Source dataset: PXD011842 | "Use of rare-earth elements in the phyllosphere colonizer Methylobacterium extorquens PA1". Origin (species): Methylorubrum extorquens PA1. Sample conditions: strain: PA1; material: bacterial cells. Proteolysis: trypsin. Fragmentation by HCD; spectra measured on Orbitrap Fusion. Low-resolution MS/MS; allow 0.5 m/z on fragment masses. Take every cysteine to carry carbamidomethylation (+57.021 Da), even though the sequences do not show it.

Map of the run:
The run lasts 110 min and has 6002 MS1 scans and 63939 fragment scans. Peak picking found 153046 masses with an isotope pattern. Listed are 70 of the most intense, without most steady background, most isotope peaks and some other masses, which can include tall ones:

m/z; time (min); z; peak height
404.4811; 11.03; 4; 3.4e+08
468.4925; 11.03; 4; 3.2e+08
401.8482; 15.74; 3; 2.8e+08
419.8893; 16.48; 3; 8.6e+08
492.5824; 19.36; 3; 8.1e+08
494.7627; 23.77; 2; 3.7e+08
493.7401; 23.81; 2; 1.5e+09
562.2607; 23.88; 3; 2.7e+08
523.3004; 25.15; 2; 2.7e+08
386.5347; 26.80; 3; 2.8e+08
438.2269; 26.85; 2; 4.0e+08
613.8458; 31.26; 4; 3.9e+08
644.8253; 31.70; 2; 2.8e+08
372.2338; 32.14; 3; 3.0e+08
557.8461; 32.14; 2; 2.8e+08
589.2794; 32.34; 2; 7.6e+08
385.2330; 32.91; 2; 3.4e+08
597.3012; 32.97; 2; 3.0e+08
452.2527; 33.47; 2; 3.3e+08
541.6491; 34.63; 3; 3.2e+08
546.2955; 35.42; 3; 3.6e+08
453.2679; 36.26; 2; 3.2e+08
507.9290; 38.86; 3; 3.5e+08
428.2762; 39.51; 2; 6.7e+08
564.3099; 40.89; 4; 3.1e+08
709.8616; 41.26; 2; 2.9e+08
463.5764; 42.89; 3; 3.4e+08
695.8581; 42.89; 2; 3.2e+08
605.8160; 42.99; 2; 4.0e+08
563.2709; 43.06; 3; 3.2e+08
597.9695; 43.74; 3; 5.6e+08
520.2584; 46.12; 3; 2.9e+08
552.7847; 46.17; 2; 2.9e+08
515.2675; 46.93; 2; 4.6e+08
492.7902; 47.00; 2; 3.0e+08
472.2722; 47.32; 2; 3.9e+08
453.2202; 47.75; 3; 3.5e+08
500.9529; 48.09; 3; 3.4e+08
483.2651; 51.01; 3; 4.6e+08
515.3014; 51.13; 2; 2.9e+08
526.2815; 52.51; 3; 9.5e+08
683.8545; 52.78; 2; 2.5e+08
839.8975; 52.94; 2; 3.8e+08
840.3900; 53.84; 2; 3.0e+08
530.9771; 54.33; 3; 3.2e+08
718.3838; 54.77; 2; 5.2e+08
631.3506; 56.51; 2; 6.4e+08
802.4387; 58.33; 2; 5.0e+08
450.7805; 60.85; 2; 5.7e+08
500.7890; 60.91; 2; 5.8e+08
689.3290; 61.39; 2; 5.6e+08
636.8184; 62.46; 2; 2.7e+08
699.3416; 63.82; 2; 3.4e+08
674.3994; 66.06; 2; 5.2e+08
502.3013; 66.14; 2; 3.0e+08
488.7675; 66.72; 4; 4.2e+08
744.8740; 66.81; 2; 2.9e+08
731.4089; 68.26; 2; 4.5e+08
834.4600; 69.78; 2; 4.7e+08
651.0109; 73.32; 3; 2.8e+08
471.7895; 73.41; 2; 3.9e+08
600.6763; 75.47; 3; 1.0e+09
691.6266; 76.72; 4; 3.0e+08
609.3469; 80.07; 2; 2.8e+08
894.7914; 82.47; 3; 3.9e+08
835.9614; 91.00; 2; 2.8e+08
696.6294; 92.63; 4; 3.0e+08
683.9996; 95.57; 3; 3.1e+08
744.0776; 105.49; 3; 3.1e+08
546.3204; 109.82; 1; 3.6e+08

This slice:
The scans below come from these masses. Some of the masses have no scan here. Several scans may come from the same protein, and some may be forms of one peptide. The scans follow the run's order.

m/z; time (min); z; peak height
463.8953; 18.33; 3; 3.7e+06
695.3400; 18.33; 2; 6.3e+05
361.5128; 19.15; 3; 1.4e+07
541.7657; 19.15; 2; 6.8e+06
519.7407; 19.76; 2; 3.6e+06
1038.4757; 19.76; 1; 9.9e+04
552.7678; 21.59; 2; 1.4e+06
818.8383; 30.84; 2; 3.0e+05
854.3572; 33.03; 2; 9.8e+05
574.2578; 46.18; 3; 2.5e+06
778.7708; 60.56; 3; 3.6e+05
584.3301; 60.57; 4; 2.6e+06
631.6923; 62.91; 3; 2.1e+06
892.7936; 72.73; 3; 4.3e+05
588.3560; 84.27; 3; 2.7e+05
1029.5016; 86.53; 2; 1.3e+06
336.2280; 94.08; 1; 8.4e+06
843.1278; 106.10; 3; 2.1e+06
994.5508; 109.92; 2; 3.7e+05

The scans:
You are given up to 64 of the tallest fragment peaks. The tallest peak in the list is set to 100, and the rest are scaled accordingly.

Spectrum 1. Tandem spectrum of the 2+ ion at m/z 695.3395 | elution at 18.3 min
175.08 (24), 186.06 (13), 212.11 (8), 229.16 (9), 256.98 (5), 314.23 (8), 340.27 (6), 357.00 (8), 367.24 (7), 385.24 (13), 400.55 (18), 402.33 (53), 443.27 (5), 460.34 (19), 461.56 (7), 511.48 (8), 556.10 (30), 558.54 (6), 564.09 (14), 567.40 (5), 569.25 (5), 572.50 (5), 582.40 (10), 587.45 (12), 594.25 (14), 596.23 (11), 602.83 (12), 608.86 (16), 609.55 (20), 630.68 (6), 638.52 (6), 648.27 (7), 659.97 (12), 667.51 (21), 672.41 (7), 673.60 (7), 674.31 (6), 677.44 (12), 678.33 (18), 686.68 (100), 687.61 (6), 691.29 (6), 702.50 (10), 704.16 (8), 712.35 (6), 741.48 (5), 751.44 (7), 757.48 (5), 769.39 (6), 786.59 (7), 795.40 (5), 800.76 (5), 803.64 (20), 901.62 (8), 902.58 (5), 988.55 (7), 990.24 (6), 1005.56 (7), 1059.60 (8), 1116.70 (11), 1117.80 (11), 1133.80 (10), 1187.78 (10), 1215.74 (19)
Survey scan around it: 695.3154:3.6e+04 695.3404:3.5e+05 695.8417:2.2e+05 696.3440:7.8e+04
What each peak is: 175.08 is y1+, 460.34 is y3+, 803.64 is y6+, 1005.56 is y8+, 1133.80 is y10+, 567.40 is y10++, 602.83 is y11++, 638.52 is y12++, 186.06 is b3+, 314.23 is b5+, 385.24 is b6+, 587.45 is b8+, 1215.74 is b13+, 443.27 is y3-NH3+, 572.50 is y4-NH3+, 786.59 is y6-NH3+, 901.62 is y7-NH3+, 988.55 is y8-NH3+, 1059.60 is y9-NH3+, 1116.70 is y10-NH3+, 367.24 is b6-H2O+, 569.25 is b8-H2O+, 229.16 is a4+, 1187.78 is y11-NH3+ or a13+, 686.68 is prec-H2O++
Interpretation: GGAAGASDLTERER [0.99]
Source protein: Glutathione synthetase (gshB, A0AAX3WL19, Methylorubrum extorquens)

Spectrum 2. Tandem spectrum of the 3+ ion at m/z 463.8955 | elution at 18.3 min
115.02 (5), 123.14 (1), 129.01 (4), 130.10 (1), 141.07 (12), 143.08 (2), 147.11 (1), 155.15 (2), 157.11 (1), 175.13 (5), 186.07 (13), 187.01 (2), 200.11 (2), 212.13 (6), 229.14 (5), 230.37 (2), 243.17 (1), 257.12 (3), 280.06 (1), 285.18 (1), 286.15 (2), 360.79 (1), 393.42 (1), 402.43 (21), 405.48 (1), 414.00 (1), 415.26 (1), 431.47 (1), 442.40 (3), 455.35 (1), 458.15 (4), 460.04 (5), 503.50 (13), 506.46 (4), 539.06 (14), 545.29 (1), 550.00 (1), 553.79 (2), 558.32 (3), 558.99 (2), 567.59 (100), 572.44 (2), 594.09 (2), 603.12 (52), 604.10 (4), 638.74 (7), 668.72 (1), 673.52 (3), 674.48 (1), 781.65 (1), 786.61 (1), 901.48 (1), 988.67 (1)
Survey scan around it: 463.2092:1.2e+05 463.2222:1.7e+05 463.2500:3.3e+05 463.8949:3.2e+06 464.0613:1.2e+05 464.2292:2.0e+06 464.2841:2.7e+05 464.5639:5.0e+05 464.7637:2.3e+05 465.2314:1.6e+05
The same neutral mass as scan 1, in a different charge state and at about the same time. The peaks in common include that scan's b3+, y1+, y10++ and y11++.
What each peak is: 175.13 is y1+, 503.50 is y8++, 539.06 is y9++, 567.59 is y10++, 603.12 is y11++, 115.02 is b2+, 186.07 is b3+, 257.12 is b4+, 129.01 is b4++, 558.32 is y10-H2O++, 229.14 is a4+, 402.43 is y6++ or y11+++, 458.15 is prec-H2O+++
Interpretation: GGAAGASDLTERER [0.99]
Source protein: Glutathione synthetase (gshB, A0AAX3WL19, Methylorubrum extorquens)

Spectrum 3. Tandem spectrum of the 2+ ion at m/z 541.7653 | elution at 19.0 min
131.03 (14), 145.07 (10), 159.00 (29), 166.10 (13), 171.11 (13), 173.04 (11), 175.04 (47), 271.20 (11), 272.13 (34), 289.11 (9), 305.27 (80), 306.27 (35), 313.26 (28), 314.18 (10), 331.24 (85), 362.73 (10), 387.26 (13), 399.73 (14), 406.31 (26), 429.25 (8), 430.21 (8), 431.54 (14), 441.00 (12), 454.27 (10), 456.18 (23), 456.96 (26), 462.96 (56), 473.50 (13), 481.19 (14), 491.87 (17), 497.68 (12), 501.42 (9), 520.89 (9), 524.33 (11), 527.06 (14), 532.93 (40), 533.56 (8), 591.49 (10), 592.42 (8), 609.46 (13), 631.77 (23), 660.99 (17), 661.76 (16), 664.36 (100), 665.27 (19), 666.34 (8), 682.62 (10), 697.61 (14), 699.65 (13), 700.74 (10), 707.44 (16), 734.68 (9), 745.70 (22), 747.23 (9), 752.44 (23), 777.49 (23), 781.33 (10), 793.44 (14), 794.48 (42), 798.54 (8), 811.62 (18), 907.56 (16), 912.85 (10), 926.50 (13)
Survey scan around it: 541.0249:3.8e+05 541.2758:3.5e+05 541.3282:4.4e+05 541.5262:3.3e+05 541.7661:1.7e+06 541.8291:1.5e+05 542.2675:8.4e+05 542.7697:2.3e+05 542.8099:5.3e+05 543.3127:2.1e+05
What each peak is: 175.04 is y1+, 331.24 is y2+, 609.46 is y4+, 305.27 is y4++, 362.73 is y5++, 406.31 is y6++, 462.96 is y7++, 159.00 is b2+, 272.13 is b3+, 752.44 is b7+, 313.26 is y2-H2O+, 429.25 is y3-NH3+, 456.18 is b5-H2O+, 131.03 is a2+, 532.93 is prec-H2O++
Interpretation: SAISDYDRR [0.99]
Source protein: 3',5'-cyclic-nucleotide phosphodiesterase (KEC54_04695, A0A1P8QJZ2, Methylorubrum extorquens)

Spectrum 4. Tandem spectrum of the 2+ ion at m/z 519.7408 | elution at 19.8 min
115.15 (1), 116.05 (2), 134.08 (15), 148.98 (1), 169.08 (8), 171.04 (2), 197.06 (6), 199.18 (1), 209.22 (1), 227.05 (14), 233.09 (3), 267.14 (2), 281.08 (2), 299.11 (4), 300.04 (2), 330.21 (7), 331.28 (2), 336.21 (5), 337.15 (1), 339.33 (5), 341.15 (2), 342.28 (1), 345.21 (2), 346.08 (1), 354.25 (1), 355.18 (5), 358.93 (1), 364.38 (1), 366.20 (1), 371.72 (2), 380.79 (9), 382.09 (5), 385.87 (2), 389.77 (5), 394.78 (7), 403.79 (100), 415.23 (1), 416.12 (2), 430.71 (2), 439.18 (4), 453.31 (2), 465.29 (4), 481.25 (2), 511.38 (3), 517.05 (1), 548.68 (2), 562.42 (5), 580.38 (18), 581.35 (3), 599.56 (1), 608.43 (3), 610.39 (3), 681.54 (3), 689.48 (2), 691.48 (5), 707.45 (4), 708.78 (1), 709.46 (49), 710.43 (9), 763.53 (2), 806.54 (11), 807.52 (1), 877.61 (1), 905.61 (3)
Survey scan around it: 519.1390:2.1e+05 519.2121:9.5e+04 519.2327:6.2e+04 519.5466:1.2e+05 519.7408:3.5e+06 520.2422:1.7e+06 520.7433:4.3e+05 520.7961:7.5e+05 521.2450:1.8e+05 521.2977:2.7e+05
What each peak is: 134.08 is y1+, 233.09 is y2+, 330.21 is y3+, 336.21 is b3+, 465.29 is b4+, 580.38 is b5+, 709.46 is b6+, 806.54 is b7+, 403.79 is b7++, 905.61 is b8+, 562.42 is b5-H2O+, 691.48 is b6-H2O+, 581.35 is b5+ isotope, 710.43 is b6+ isotope, 807.52 is b7+ isotope
Interpretation: VVHEDEPVD [0.99]
Source protein: Uncharacterized protein (BK022_05040, A0A1S1P8M3, Methylorubrum extorquens)

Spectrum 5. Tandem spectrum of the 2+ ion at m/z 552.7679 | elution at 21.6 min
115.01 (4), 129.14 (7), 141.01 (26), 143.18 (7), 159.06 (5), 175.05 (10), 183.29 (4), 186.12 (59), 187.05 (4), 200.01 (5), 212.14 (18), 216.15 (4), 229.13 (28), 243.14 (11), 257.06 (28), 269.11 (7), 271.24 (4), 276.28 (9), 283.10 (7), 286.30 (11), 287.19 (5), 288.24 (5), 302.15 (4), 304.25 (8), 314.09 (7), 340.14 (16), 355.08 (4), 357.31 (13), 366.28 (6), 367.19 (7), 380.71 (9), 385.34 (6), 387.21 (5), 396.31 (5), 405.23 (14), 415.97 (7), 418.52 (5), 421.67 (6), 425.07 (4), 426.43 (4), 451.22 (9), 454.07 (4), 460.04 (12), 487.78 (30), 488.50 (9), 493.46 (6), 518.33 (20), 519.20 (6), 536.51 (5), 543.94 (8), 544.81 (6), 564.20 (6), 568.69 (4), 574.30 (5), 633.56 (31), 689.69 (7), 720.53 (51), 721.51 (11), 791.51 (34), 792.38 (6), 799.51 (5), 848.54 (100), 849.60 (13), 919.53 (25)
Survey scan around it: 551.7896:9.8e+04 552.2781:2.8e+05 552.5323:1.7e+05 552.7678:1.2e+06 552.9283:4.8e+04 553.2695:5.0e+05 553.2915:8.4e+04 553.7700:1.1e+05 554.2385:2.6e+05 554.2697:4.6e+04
Relative to scan 1, the neutral mass is about 285.14 Da lighter. The peaks in common include scan 1's b3+, b5+, b6+ and y1+. Moved by the same mass: scan 1's y6+ to 518.33 (y4+ here), y8+ to 720.53 (y6+ here), y10+ to 848.54 (y8+ here).
What each peak is: 175.05 is y1+, 304.25 is y2+, 405.23 is y3+, 518.33 is y4+, 633.56 is y5+, 720.53 is y6+, 791.51 is y7+, 396.31 is y7++, 848.54 is y8+, 919.53 is y9+, 115.01 is b2+, 186.12 is b3+, 257.06 is b4+, 314.09 is b5+, 385.34 is b6+, 367.19 is b6-H2O+, 229.13 is a4+, 357.31 is a6+, 286.30 is a5+ or y2-H2O+, 543.94 is prec-H2O++, 519.20 is y4+ isotope, 721.51 is y6+ isotope, 792.38 is y7+ isotope, 849.60 is y8+ isotope
Interpretation: GGAAGASDLTER [0.99]
Source protein: Glutathione synthetase (gshB, A0AAX3WL19, Methylorubrum extorquens)

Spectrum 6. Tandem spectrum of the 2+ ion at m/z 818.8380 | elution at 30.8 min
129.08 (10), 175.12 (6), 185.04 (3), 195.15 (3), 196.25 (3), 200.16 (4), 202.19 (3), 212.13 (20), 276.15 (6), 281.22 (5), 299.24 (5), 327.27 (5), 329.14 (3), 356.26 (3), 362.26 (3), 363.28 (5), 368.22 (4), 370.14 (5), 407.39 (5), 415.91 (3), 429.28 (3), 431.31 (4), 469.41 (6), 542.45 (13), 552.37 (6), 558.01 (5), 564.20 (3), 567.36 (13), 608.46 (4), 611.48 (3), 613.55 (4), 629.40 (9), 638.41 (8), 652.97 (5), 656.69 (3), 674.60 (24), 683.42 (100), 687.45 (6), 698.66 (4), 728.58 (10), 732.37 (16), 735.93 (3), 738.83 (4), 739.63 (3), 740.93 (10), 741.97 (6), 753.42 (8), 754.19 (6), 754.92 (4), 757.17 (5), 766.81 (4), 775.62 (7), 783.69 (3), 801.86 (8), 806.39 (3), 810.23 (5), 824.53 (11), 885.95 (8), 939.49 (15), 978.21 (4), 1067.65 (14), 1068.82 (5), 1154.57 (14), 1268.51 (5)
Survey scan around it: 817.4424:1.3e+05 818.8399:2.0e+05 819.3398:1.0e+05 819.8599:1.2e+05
What each peak is: 175.12 is y1+, 276.15 is y2+, 407.39 is y3+, 567.36 is y4+, 638.41 is y5+, 753.42 is y6+, 824.53 is y7+, 939.49 is y8+, 1067.65 is y9+, 1154.57 is y10+, 1268.51 is y11+, 683.42 is y12++, 740.93 is y13++, 806.39 is y7-H2O+, 674.60 is y12-H2O++, 552.37 is b6-H2O+, 129.08 is a2+, 542.45 is a6+, 1068.82 is y9+ isotope
Interpretation: GVDPNSQDADACMTR [0.99]
Source protein: 3',5'-cyclic-nucleotide phosphodiesterase (KEC54_04695, A0A1P8QJZ2, Methylorubrum extorquens)

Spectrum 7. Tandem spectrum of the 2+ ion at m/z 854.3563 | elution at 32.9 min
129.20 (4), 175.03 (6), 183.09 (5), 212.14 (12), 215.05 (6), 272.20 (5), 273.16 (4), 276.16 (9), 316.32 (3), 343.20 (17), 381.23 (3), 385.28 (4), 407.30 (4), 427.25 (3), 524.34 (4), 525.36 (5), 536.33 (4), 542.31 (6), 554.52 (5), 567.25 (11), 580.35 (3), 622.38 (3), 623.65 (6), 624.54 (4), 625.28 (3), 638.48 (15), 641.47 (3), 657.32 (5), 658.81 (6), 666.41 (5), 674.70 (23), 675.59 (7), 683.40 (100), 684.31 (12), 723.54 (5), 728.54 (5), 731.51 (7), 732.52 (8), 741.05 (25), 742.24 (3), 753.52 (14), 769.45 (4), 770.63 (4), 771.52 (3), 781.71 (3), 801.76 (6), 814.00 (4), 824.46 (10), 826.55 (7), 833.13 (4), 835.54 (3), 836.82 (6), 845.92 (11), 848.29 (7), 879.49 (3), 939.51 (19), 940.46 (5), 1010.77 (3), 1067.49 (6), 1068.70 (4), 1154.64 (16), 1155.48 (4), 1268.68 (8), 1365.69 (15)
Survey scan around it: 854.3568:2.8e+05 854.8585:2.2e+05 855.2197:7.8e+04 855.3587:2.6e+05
Compared with scan 6, the neutral mass is about 71.04 Da heavier. Shared peaks include scan 6's y6+, y7+, y8+, y9+, y10+, y11+, y12++ and y13++.
What each peak is: 276.16 is y2+, 407.30 is y3+, 567.25 is y4+, 638.48 is y5+, 753.52 is y6+, 824.46 is y7+, 939.51 is y8+, 1067.49 is y9+, 1154.64 is y10+, 1268.68 is y11+, 1365.69 is y12+, 683.40 is y12++, 741.05 is y13++, 129.20 is b2+, 343.20 is b4+, 554.52 is b6+, 641.47 is b7+, 769.45 is b8+, 674.70 is y12-H2O++, 536.33 is b6-H2O+, 940.46 is y8+ isotope, 1155.48 is y10+ isotope
Interpretation: AGVDPNSQDADACMTR [0.99]
Source protein: 3',5'-cyclic-nucleotide phosphodiesterase (KEC54_04695, A0A1P8QJZ2, Methylorubrum extorquens)

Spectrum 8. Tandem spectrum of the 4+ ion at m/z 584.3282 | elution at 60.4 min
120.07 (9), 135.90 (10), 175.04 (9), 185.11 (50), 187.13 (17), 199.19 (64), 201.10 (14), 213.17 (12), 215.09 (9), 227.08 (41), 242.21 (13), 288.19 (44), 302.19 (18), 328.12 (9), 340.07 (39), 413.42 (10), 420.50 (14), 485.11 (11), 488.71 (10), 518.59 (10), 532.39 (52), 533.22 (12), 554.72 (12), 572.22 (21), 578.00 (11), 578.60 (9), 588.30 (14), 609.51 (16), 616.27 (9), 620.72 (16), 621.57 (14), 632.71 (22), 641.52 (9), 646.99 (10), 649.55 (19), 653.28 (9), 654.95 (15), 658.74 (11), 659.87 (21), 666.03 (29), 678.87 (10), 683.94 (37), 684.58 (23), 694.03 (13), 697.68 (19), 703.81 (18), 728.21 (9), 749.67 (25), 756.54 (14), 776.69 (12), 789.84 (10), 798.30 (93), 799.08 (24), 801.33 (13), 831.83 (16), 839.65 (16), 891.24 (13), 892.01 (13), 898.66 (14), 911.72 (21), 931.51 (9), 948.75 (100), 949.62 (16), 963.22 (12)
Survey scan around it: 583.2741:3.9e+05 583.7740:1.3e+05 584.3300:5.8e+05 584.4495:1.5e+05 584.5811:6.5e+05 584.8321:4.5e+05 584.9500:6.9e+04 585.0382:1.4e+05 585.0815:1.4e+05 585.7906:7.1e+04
What each peak is: 175.04 is y1+, 288.19 is y2+, 588.30 is y5+, 756.54 is y7+, 683.94 is y13++, 749.67 is y14++, 798.30 is y15++, 532.39 is y15+++, 891.24 is y17++, 948.75 is y18++, 227.08 is b2+, 340.07 is b3+, 199.19 is a2+
Interpretation: IILVDGEPMGAINRVPAKGDIR [0.99]
Source protein: Glutathione synthetase (gshB, A0AAX3WL19, Methylorubrum extorquens)

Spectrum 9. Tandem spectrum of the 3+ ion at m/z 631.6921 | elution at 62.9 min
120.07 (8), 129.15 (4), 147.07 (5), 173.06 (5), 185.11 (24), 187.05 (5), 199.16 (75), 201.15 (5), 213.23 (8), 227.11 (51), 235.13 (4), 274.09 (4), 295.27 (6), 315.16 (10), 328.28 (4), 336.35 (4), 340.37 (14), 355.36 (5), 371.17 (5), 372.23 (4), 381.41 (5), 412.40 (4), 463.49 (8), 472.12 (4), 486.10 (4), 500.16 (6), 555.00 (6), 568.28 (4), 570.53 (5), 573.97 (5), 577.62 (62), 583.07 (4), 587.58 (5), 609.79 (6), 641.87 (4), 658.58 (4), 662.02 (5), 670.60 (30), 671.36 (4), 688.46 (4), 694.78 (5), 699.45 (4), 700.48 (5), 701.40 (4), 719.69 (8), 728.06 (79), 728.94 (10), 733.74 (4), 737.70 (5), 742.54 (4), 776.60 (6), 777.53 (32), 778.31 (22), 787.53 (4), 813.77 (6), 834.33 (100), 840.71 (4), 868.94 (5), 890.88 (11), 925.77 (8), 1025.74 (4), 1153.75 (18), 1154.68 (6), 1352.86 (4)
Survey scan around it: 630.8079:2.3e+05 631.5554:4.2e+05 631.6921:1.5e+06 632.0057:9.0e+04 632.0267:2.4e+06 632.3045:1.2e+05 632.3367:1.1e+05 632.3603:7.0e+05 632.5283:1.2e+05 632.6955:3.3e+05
Compared with scan 8, the neutral mass is about 441.23 Da lighter. The peaks in common include that scan's b2+ and b3+. Moved by the same mass, divided by the ion's charge: that scan's y5+ to 147.07 (y1+ here), y7+ to 315.16 (y3+ here), y13++ to 463.49 (y9++ here), y15++ to 577.62 (y11++ here), y17++ to 670.60 (y13++ here).
What each peak is: 147.07 is y1+, 315.16 is y3+, 570.53 is y5+, 925.77 is y9+, 463.49 is y9++, 1153.75 is y11+, 577.62 is y11++, 641.87 is y12++, 670.60 is y13++, 728.06 is y14++, 777.53 is y15++, 834.33 is y16++, 890.88 is y17++, 227.11 is b2+, 340.37 is b3+, 1025.74 is b10+, 129.15 is y1-H2O+, 201.15 is y2-NH3+, 199.16 is a2+, 1154.68 is y11+ isotope
Interpretation: IILVDGEPMGAINRVPAK [0.99]
Source protein: Glutathione synthetase (gshB, A0AAX3WL19, Methylorubrum extorquens)

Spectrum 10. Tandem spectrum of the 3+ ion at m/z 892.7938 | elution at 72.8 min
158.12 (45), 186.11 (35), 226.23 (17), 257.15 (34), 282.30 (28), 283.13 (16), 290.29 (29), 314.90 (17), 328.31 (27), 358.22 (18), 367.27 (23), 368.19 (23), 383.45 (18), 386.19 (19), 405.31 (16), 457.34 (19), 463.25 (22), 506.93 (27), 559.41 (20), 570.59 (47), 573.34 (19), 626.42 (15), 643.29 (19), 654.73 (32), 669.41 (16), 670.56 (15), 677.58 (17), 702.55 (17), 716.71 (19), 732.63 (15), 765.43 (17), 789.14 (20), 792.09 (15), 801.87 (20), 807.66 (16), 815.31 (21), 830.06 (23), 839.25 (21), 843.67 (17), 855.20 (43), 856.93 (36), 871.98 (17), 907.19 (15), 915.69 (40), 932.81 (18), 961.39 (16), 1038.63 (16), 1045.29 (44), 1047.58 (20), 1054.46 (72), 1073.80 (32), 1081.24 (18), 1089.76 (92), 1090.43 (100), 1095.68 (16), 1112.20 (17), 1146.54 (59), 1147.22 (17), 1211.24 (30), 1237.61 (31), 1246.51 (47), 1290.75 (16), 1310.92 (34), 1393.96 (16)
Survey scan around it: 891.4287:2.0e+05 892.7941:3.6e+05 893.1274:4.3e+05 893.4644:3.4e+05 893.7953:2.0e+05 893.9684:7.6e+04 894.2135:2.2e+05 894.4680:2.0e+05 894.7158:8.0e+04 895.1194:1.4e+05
What each peak is: 290.29 is y2+, 405.31 is y3+, 1310.92 is y11+, 1054.46 is y17++, 1089.76 is y18++, 1146.54 is y19++, 807.66 is y20+++, 1246.51 is y21++, 855.20 is y22+++, 186.11 is b2+, 257.15 is b3+, 386.19 is b4+, 570.59 is b6+, 732.63 is b13++, 368.19 is b4-H2O+, 158.12 is a2+
Interpretation: NAAELAYDDFQKPNLQILVKDDR [0.75]; something else [0.25]
Source protein: Putative extracellular ligand-binding receptor (TK0001_6051, A0A2N9AZ63, Methylorubrum extorquens), if the peptide is right

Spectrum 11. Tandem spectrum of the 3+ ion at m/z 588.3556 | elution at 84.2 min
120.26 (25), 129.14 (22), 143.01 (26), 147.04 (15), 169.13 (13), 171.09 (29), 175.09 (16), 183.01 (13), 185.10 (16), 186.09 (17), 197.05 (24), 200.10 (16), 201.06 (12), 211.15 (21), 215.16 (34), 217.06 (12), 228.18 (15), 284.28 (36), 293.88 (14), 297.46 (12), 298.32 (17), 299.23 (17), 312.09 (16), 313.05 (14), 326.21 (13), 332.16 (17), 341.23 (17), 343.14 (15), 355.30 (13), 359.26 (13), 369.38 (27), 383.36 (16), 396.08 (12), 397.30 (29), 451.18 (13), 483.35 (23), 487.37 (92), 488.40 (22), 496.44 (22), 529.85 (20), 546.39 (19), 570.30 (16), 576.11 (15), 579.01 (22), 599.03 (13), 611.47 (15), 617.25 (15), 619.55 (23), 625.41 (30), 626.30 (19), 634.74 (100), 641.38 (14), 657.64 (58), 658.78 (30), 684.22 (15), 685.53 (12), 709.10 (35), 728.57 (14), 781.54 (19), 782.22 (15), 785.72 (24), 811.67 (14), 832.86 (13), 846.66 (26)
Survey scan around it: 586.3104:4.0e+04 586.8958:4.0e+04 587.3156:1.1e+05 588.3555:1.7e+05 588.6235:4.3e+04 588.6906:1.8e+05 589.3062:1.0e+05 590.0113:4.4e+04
What each peak is: 175.09 is y1+, 359.26 is y3+, 487.37 is y5+, 657.64 is y7+, 728.57 is y8+, 634.74 is y14++, 684.22 is y15++, 832.86 is y18++, 171.09 is b2+, 284.28 is b3+, 397.30 is b4+, 496.44 is b5+, 625.41 is y14-H2O++, 488.40 is y5+ isotope, 658.78 is y7+ isotope
Interpretation: VALIVPLSGQGAAVGAALR [0.99]
Source protein: Putative extracellular ligand-binding receptor (TK0001_6051, A0A2N9AZ63, Methylorubrum extorquens)

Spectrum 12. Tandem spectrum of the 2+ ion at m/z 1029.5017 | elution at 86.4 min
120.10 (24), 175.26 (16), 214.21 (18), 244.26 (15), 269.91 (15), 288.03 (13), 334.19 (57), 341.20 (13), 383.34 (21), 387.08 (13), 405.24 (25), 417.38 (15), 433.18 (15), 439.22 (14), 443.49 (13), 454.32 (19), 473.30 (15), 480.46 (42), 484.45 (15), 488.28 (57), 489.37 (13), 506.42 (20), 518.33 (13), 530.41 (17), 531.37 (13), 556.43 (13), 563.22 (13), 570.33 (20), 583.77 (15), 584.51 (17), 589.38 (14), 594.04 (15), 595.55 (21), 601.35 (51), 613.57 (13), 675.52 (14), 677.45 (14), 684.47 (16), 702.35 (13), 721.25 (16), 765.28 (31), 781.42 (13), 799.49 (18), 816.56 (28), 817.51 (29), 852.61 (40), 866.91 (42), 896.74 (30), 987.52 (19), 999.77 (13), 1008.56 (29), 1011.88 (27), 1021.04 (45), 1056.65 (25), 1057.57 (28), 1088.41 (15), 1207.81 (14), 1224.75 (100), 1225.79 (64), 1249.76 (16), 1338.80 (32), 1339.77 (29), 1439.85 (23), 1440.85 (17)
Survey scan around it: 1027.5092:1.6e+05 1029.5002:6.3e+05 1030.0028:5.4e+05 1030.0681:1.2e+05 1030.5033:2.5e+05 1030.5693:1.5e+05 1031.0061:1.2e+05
What each peak is: 175.26 is y1+, 480.46 is y4+, 595.55 is y5+, 765.28 is y7+, 852.61 is y8+, 999.77 is y9+, 1056.65 is y10+, 1224.75 is y12+, 1338.80 is y13+, 1439.85 is y14+, 334.19 is b3+, 405.24 is b4+, 506.42 is b5+, 1207.81 is y12-NH3+, 488.28 is b5-H2O+, 601.35 is b6-H2O+, 702.35 is b7-H2O+, 816.56 is b8-H2O+, 817.51 is b8-NH3+, 489.37 is b5-H2O+ isotope, 1225.79 is y12+ isotope, 1339.77 is y13+ isotope, 1440.85 is y14+ isotope
Interpretation: FADATLTNPAGFSGLDGTFR [0.99]
Source protein: Putative extracellular ligand-binding receptor (TK0001_6051, A0A2N9AZ63, Methylorubrum extorquens)

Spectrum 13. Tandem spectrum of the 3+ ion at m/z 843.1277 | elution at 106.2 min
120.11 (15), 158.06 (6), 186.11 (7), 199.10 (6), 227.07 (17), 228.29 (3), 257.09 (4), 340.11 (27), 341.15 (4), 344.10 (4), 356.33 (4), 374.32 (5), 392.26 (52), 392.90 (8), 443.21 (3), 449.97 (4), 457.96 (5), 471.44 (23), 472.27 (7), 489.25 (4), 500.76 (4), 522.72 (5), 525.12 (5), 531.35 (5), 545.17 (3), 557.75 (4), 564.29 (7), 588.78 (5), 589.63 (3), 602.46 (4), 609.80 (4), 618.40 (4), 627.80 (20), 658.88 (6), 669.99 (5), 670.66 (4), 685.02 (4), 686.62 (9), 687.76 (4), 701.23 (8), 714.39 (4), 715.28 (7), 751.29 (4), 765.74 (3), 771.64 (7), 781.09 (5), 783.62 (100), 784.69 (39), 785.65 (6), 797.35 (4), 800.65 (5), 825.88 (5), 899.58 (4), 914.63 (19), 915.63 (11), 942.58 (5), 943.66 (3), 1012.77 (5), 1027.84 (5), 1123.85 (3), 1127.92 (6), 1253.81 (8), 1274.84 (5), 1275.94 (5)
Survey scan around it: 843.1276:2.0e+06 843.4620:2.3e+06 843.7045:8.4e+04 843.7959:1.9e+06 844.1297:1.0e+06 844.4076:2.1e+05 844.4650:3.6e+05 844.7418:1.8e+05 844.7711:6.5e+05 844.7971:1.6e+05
What each peak is: 783.62 is y7+, 392.26 is y7++, 914.63 is y8+, 1027.84 is y9+, 1253.81 is y11+, 627.80 is y11++, 701.23 is y12++, 186.11 is b2+, 800.65 is b7+, 899.58 is b8+, 1012.77 is b9+, 1127.92 is b10+, 1274.84 is b11+, 471.44 is y4-NH3+, 686.62 is y6+ or b12++, 120.11 is Imm-F, 472.27 is y4-NH3+ isotope, 784.69 is y7+ isotope, 915.63 is y8+ isotope
Interpretation: NAPEKLFVLDFPELMPPTLISR [0.99]
Source protein: Glutathione synthetase (gshB, A0AAX3WL19, Methylorubrum extorquens)

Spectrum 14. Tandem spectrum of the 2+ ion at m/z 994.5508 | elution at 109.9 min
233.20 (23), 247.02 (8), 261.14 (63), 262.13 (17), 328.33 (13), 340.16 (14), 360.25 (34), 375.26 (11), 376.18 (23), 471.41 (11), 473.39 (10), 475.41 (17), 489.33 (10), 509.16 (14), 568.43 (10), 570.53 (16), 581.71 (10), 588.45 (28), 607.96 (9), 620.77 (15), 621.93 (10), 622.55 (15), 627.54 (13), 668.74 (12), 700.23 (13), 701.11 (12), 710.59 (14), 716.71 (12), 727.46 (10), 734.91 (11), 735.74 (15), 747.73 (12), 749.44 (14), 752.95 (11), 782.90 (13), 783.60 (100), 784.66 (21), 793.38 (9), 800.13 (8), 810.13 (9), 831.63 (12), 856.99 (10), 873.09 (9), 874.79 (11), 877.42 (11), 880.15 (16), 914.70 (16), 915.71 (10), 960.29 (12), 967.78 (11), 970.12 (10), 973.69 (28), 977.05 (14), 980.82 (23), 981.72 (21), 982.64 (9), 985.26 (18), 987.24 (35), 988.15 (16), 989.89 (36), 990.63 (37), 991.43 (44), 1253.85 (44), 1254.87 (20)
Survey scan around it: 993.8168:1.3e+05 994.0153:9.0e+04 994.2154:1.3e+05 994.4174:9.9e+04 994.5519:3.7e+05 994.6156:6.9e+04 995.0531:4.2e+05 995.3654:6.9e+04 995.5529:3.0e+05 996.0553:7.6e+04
Against scan 13, the neutral mass is about 539.27 Da lighter. Shared peaks include that scan's y7+, y8+, y11+ and y11++. Shifted by that mass: scan 13's b7+ to 261.14 (b2+ here), b8+ to 360.25 (b3+ here), b9+ to 473.39 (b4+ here), b10+ to 588.45 (b5+ here), b11+ to 735.74 (b6+ here).
What each peak is: 375.26 is y3+, 783.60 is y7+, 914.70 is y8+, 1253.85 is y11+, 627.54 is y11++, 261.14 is b2+, 360.25 is b3+, 473.39 is b4+, 588.45 is b5+, 735.74 is b6+, 471.41 is y4-NH3+, 570.53 is b5-H2O+, 233.20 is a2+, 784.66 is y7+ isotope, 915.71 is y8+ isotope, 1254.87 is y11+ isotope
Interpretation: LFVLDFPELMPPTLISR [0.99]
Source protein: Glutathione synthetase (gshB, A0AAX3WL19, Methylorubrum extorquens)

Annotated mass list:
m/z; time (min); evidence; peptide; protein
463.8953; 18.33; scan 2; GGAAGASDLTERER; gshB
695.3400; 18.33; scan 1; GGAAGASDLTERER; gshB
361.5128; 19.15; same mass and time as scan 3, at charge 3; SAISDYDRR; 3',5'-cyclic-nucleotide phosphodiesterase (A0A1P8QJZ2)
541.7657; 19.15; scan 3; SAISDYDRR; 3',5'-cyclic-nucleotide phosphodiesterase (A0A1P8QJZ2)
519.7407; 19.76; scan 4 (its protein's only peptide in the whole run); VVHEDEPVD; Uncharacterized protein (A0A1S1P8M3) (rests on one peptide)
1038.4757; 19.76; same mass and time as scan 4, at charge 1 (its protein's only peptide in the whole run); VVHEDEPVD; Uncharacterized protein (A0A1S1P8M3) (rests on one peptide)
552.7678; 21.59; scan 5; GGAAGASDLTER; gshB
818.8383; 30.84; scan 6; GVDPNSQDADACMTR; 3',5'-cyclic-nucleotide phosphodiesterase (A0A1P8QJZ2)
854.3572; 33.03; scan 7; AGVDPNSQDADACMTR; 3',5'-cyclic-nucleotide phosphodiesterase (A0A1P8QJZ2)
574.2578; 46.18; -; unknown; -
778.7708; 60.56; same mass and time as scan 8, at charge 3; IILVDGEPMGAINRVPAKGDIR; gshB
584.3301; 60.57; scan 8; IILVDGEPMGAINRVPAKGDIR; gshB
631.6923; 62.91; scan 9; IILVDGEPMGAINRVPAK; gshB
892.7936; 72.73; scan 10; NAAELAYDDFQKPNLQILVKDDR (uncertain); Putative extracellular ligand-binding receptor (A0A2N9AZ63), if the peptide is right
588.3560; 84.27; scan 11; VALIVPLSGQGAAVGAALR; Putative extracellular ligand-binding receptor (A0A2N9AZ63)
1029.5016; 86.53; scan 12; FADATLTNPAGFSGLDGTFR; Putative extracellular ligand-binding receptor (A0A2N9AZ63)
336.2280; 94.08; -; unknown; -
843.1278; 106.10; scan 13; NAPEKLFVLDFPELMPPTLISR; gshB
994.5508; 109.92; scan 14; LFVLDFPELMPPTLISR; gshB

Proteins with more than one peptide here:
- Scans 1, 2, 5, 8, 9, 13 and 14: 6 peptides of Glutathione synthetase (gshB, A0AAX3WL19, Methylorubrum extorquens). These scans cover residues 121-142, 211-232 and 238-251 of its 320 residues.
- Scans 3, 6 and 7: 3 peptides of 3',5'-cyclic-nucleotide phosphodiesterase (KEC54_04695, A0A1P8QJZ2, Methylorubrum extorquens). These scans cover residues 57-72 and 83-91 of its 102 residues.
- Scans 11 and 12: 2 peptides of Putative extracellular ligand-binding receptor (TK0001_6051, A0A2N9AZ63, Methylorubrum extorquens). These scans cover residues 64-82 and 348-367 of its 403 residues. Scan 10 may belong here too.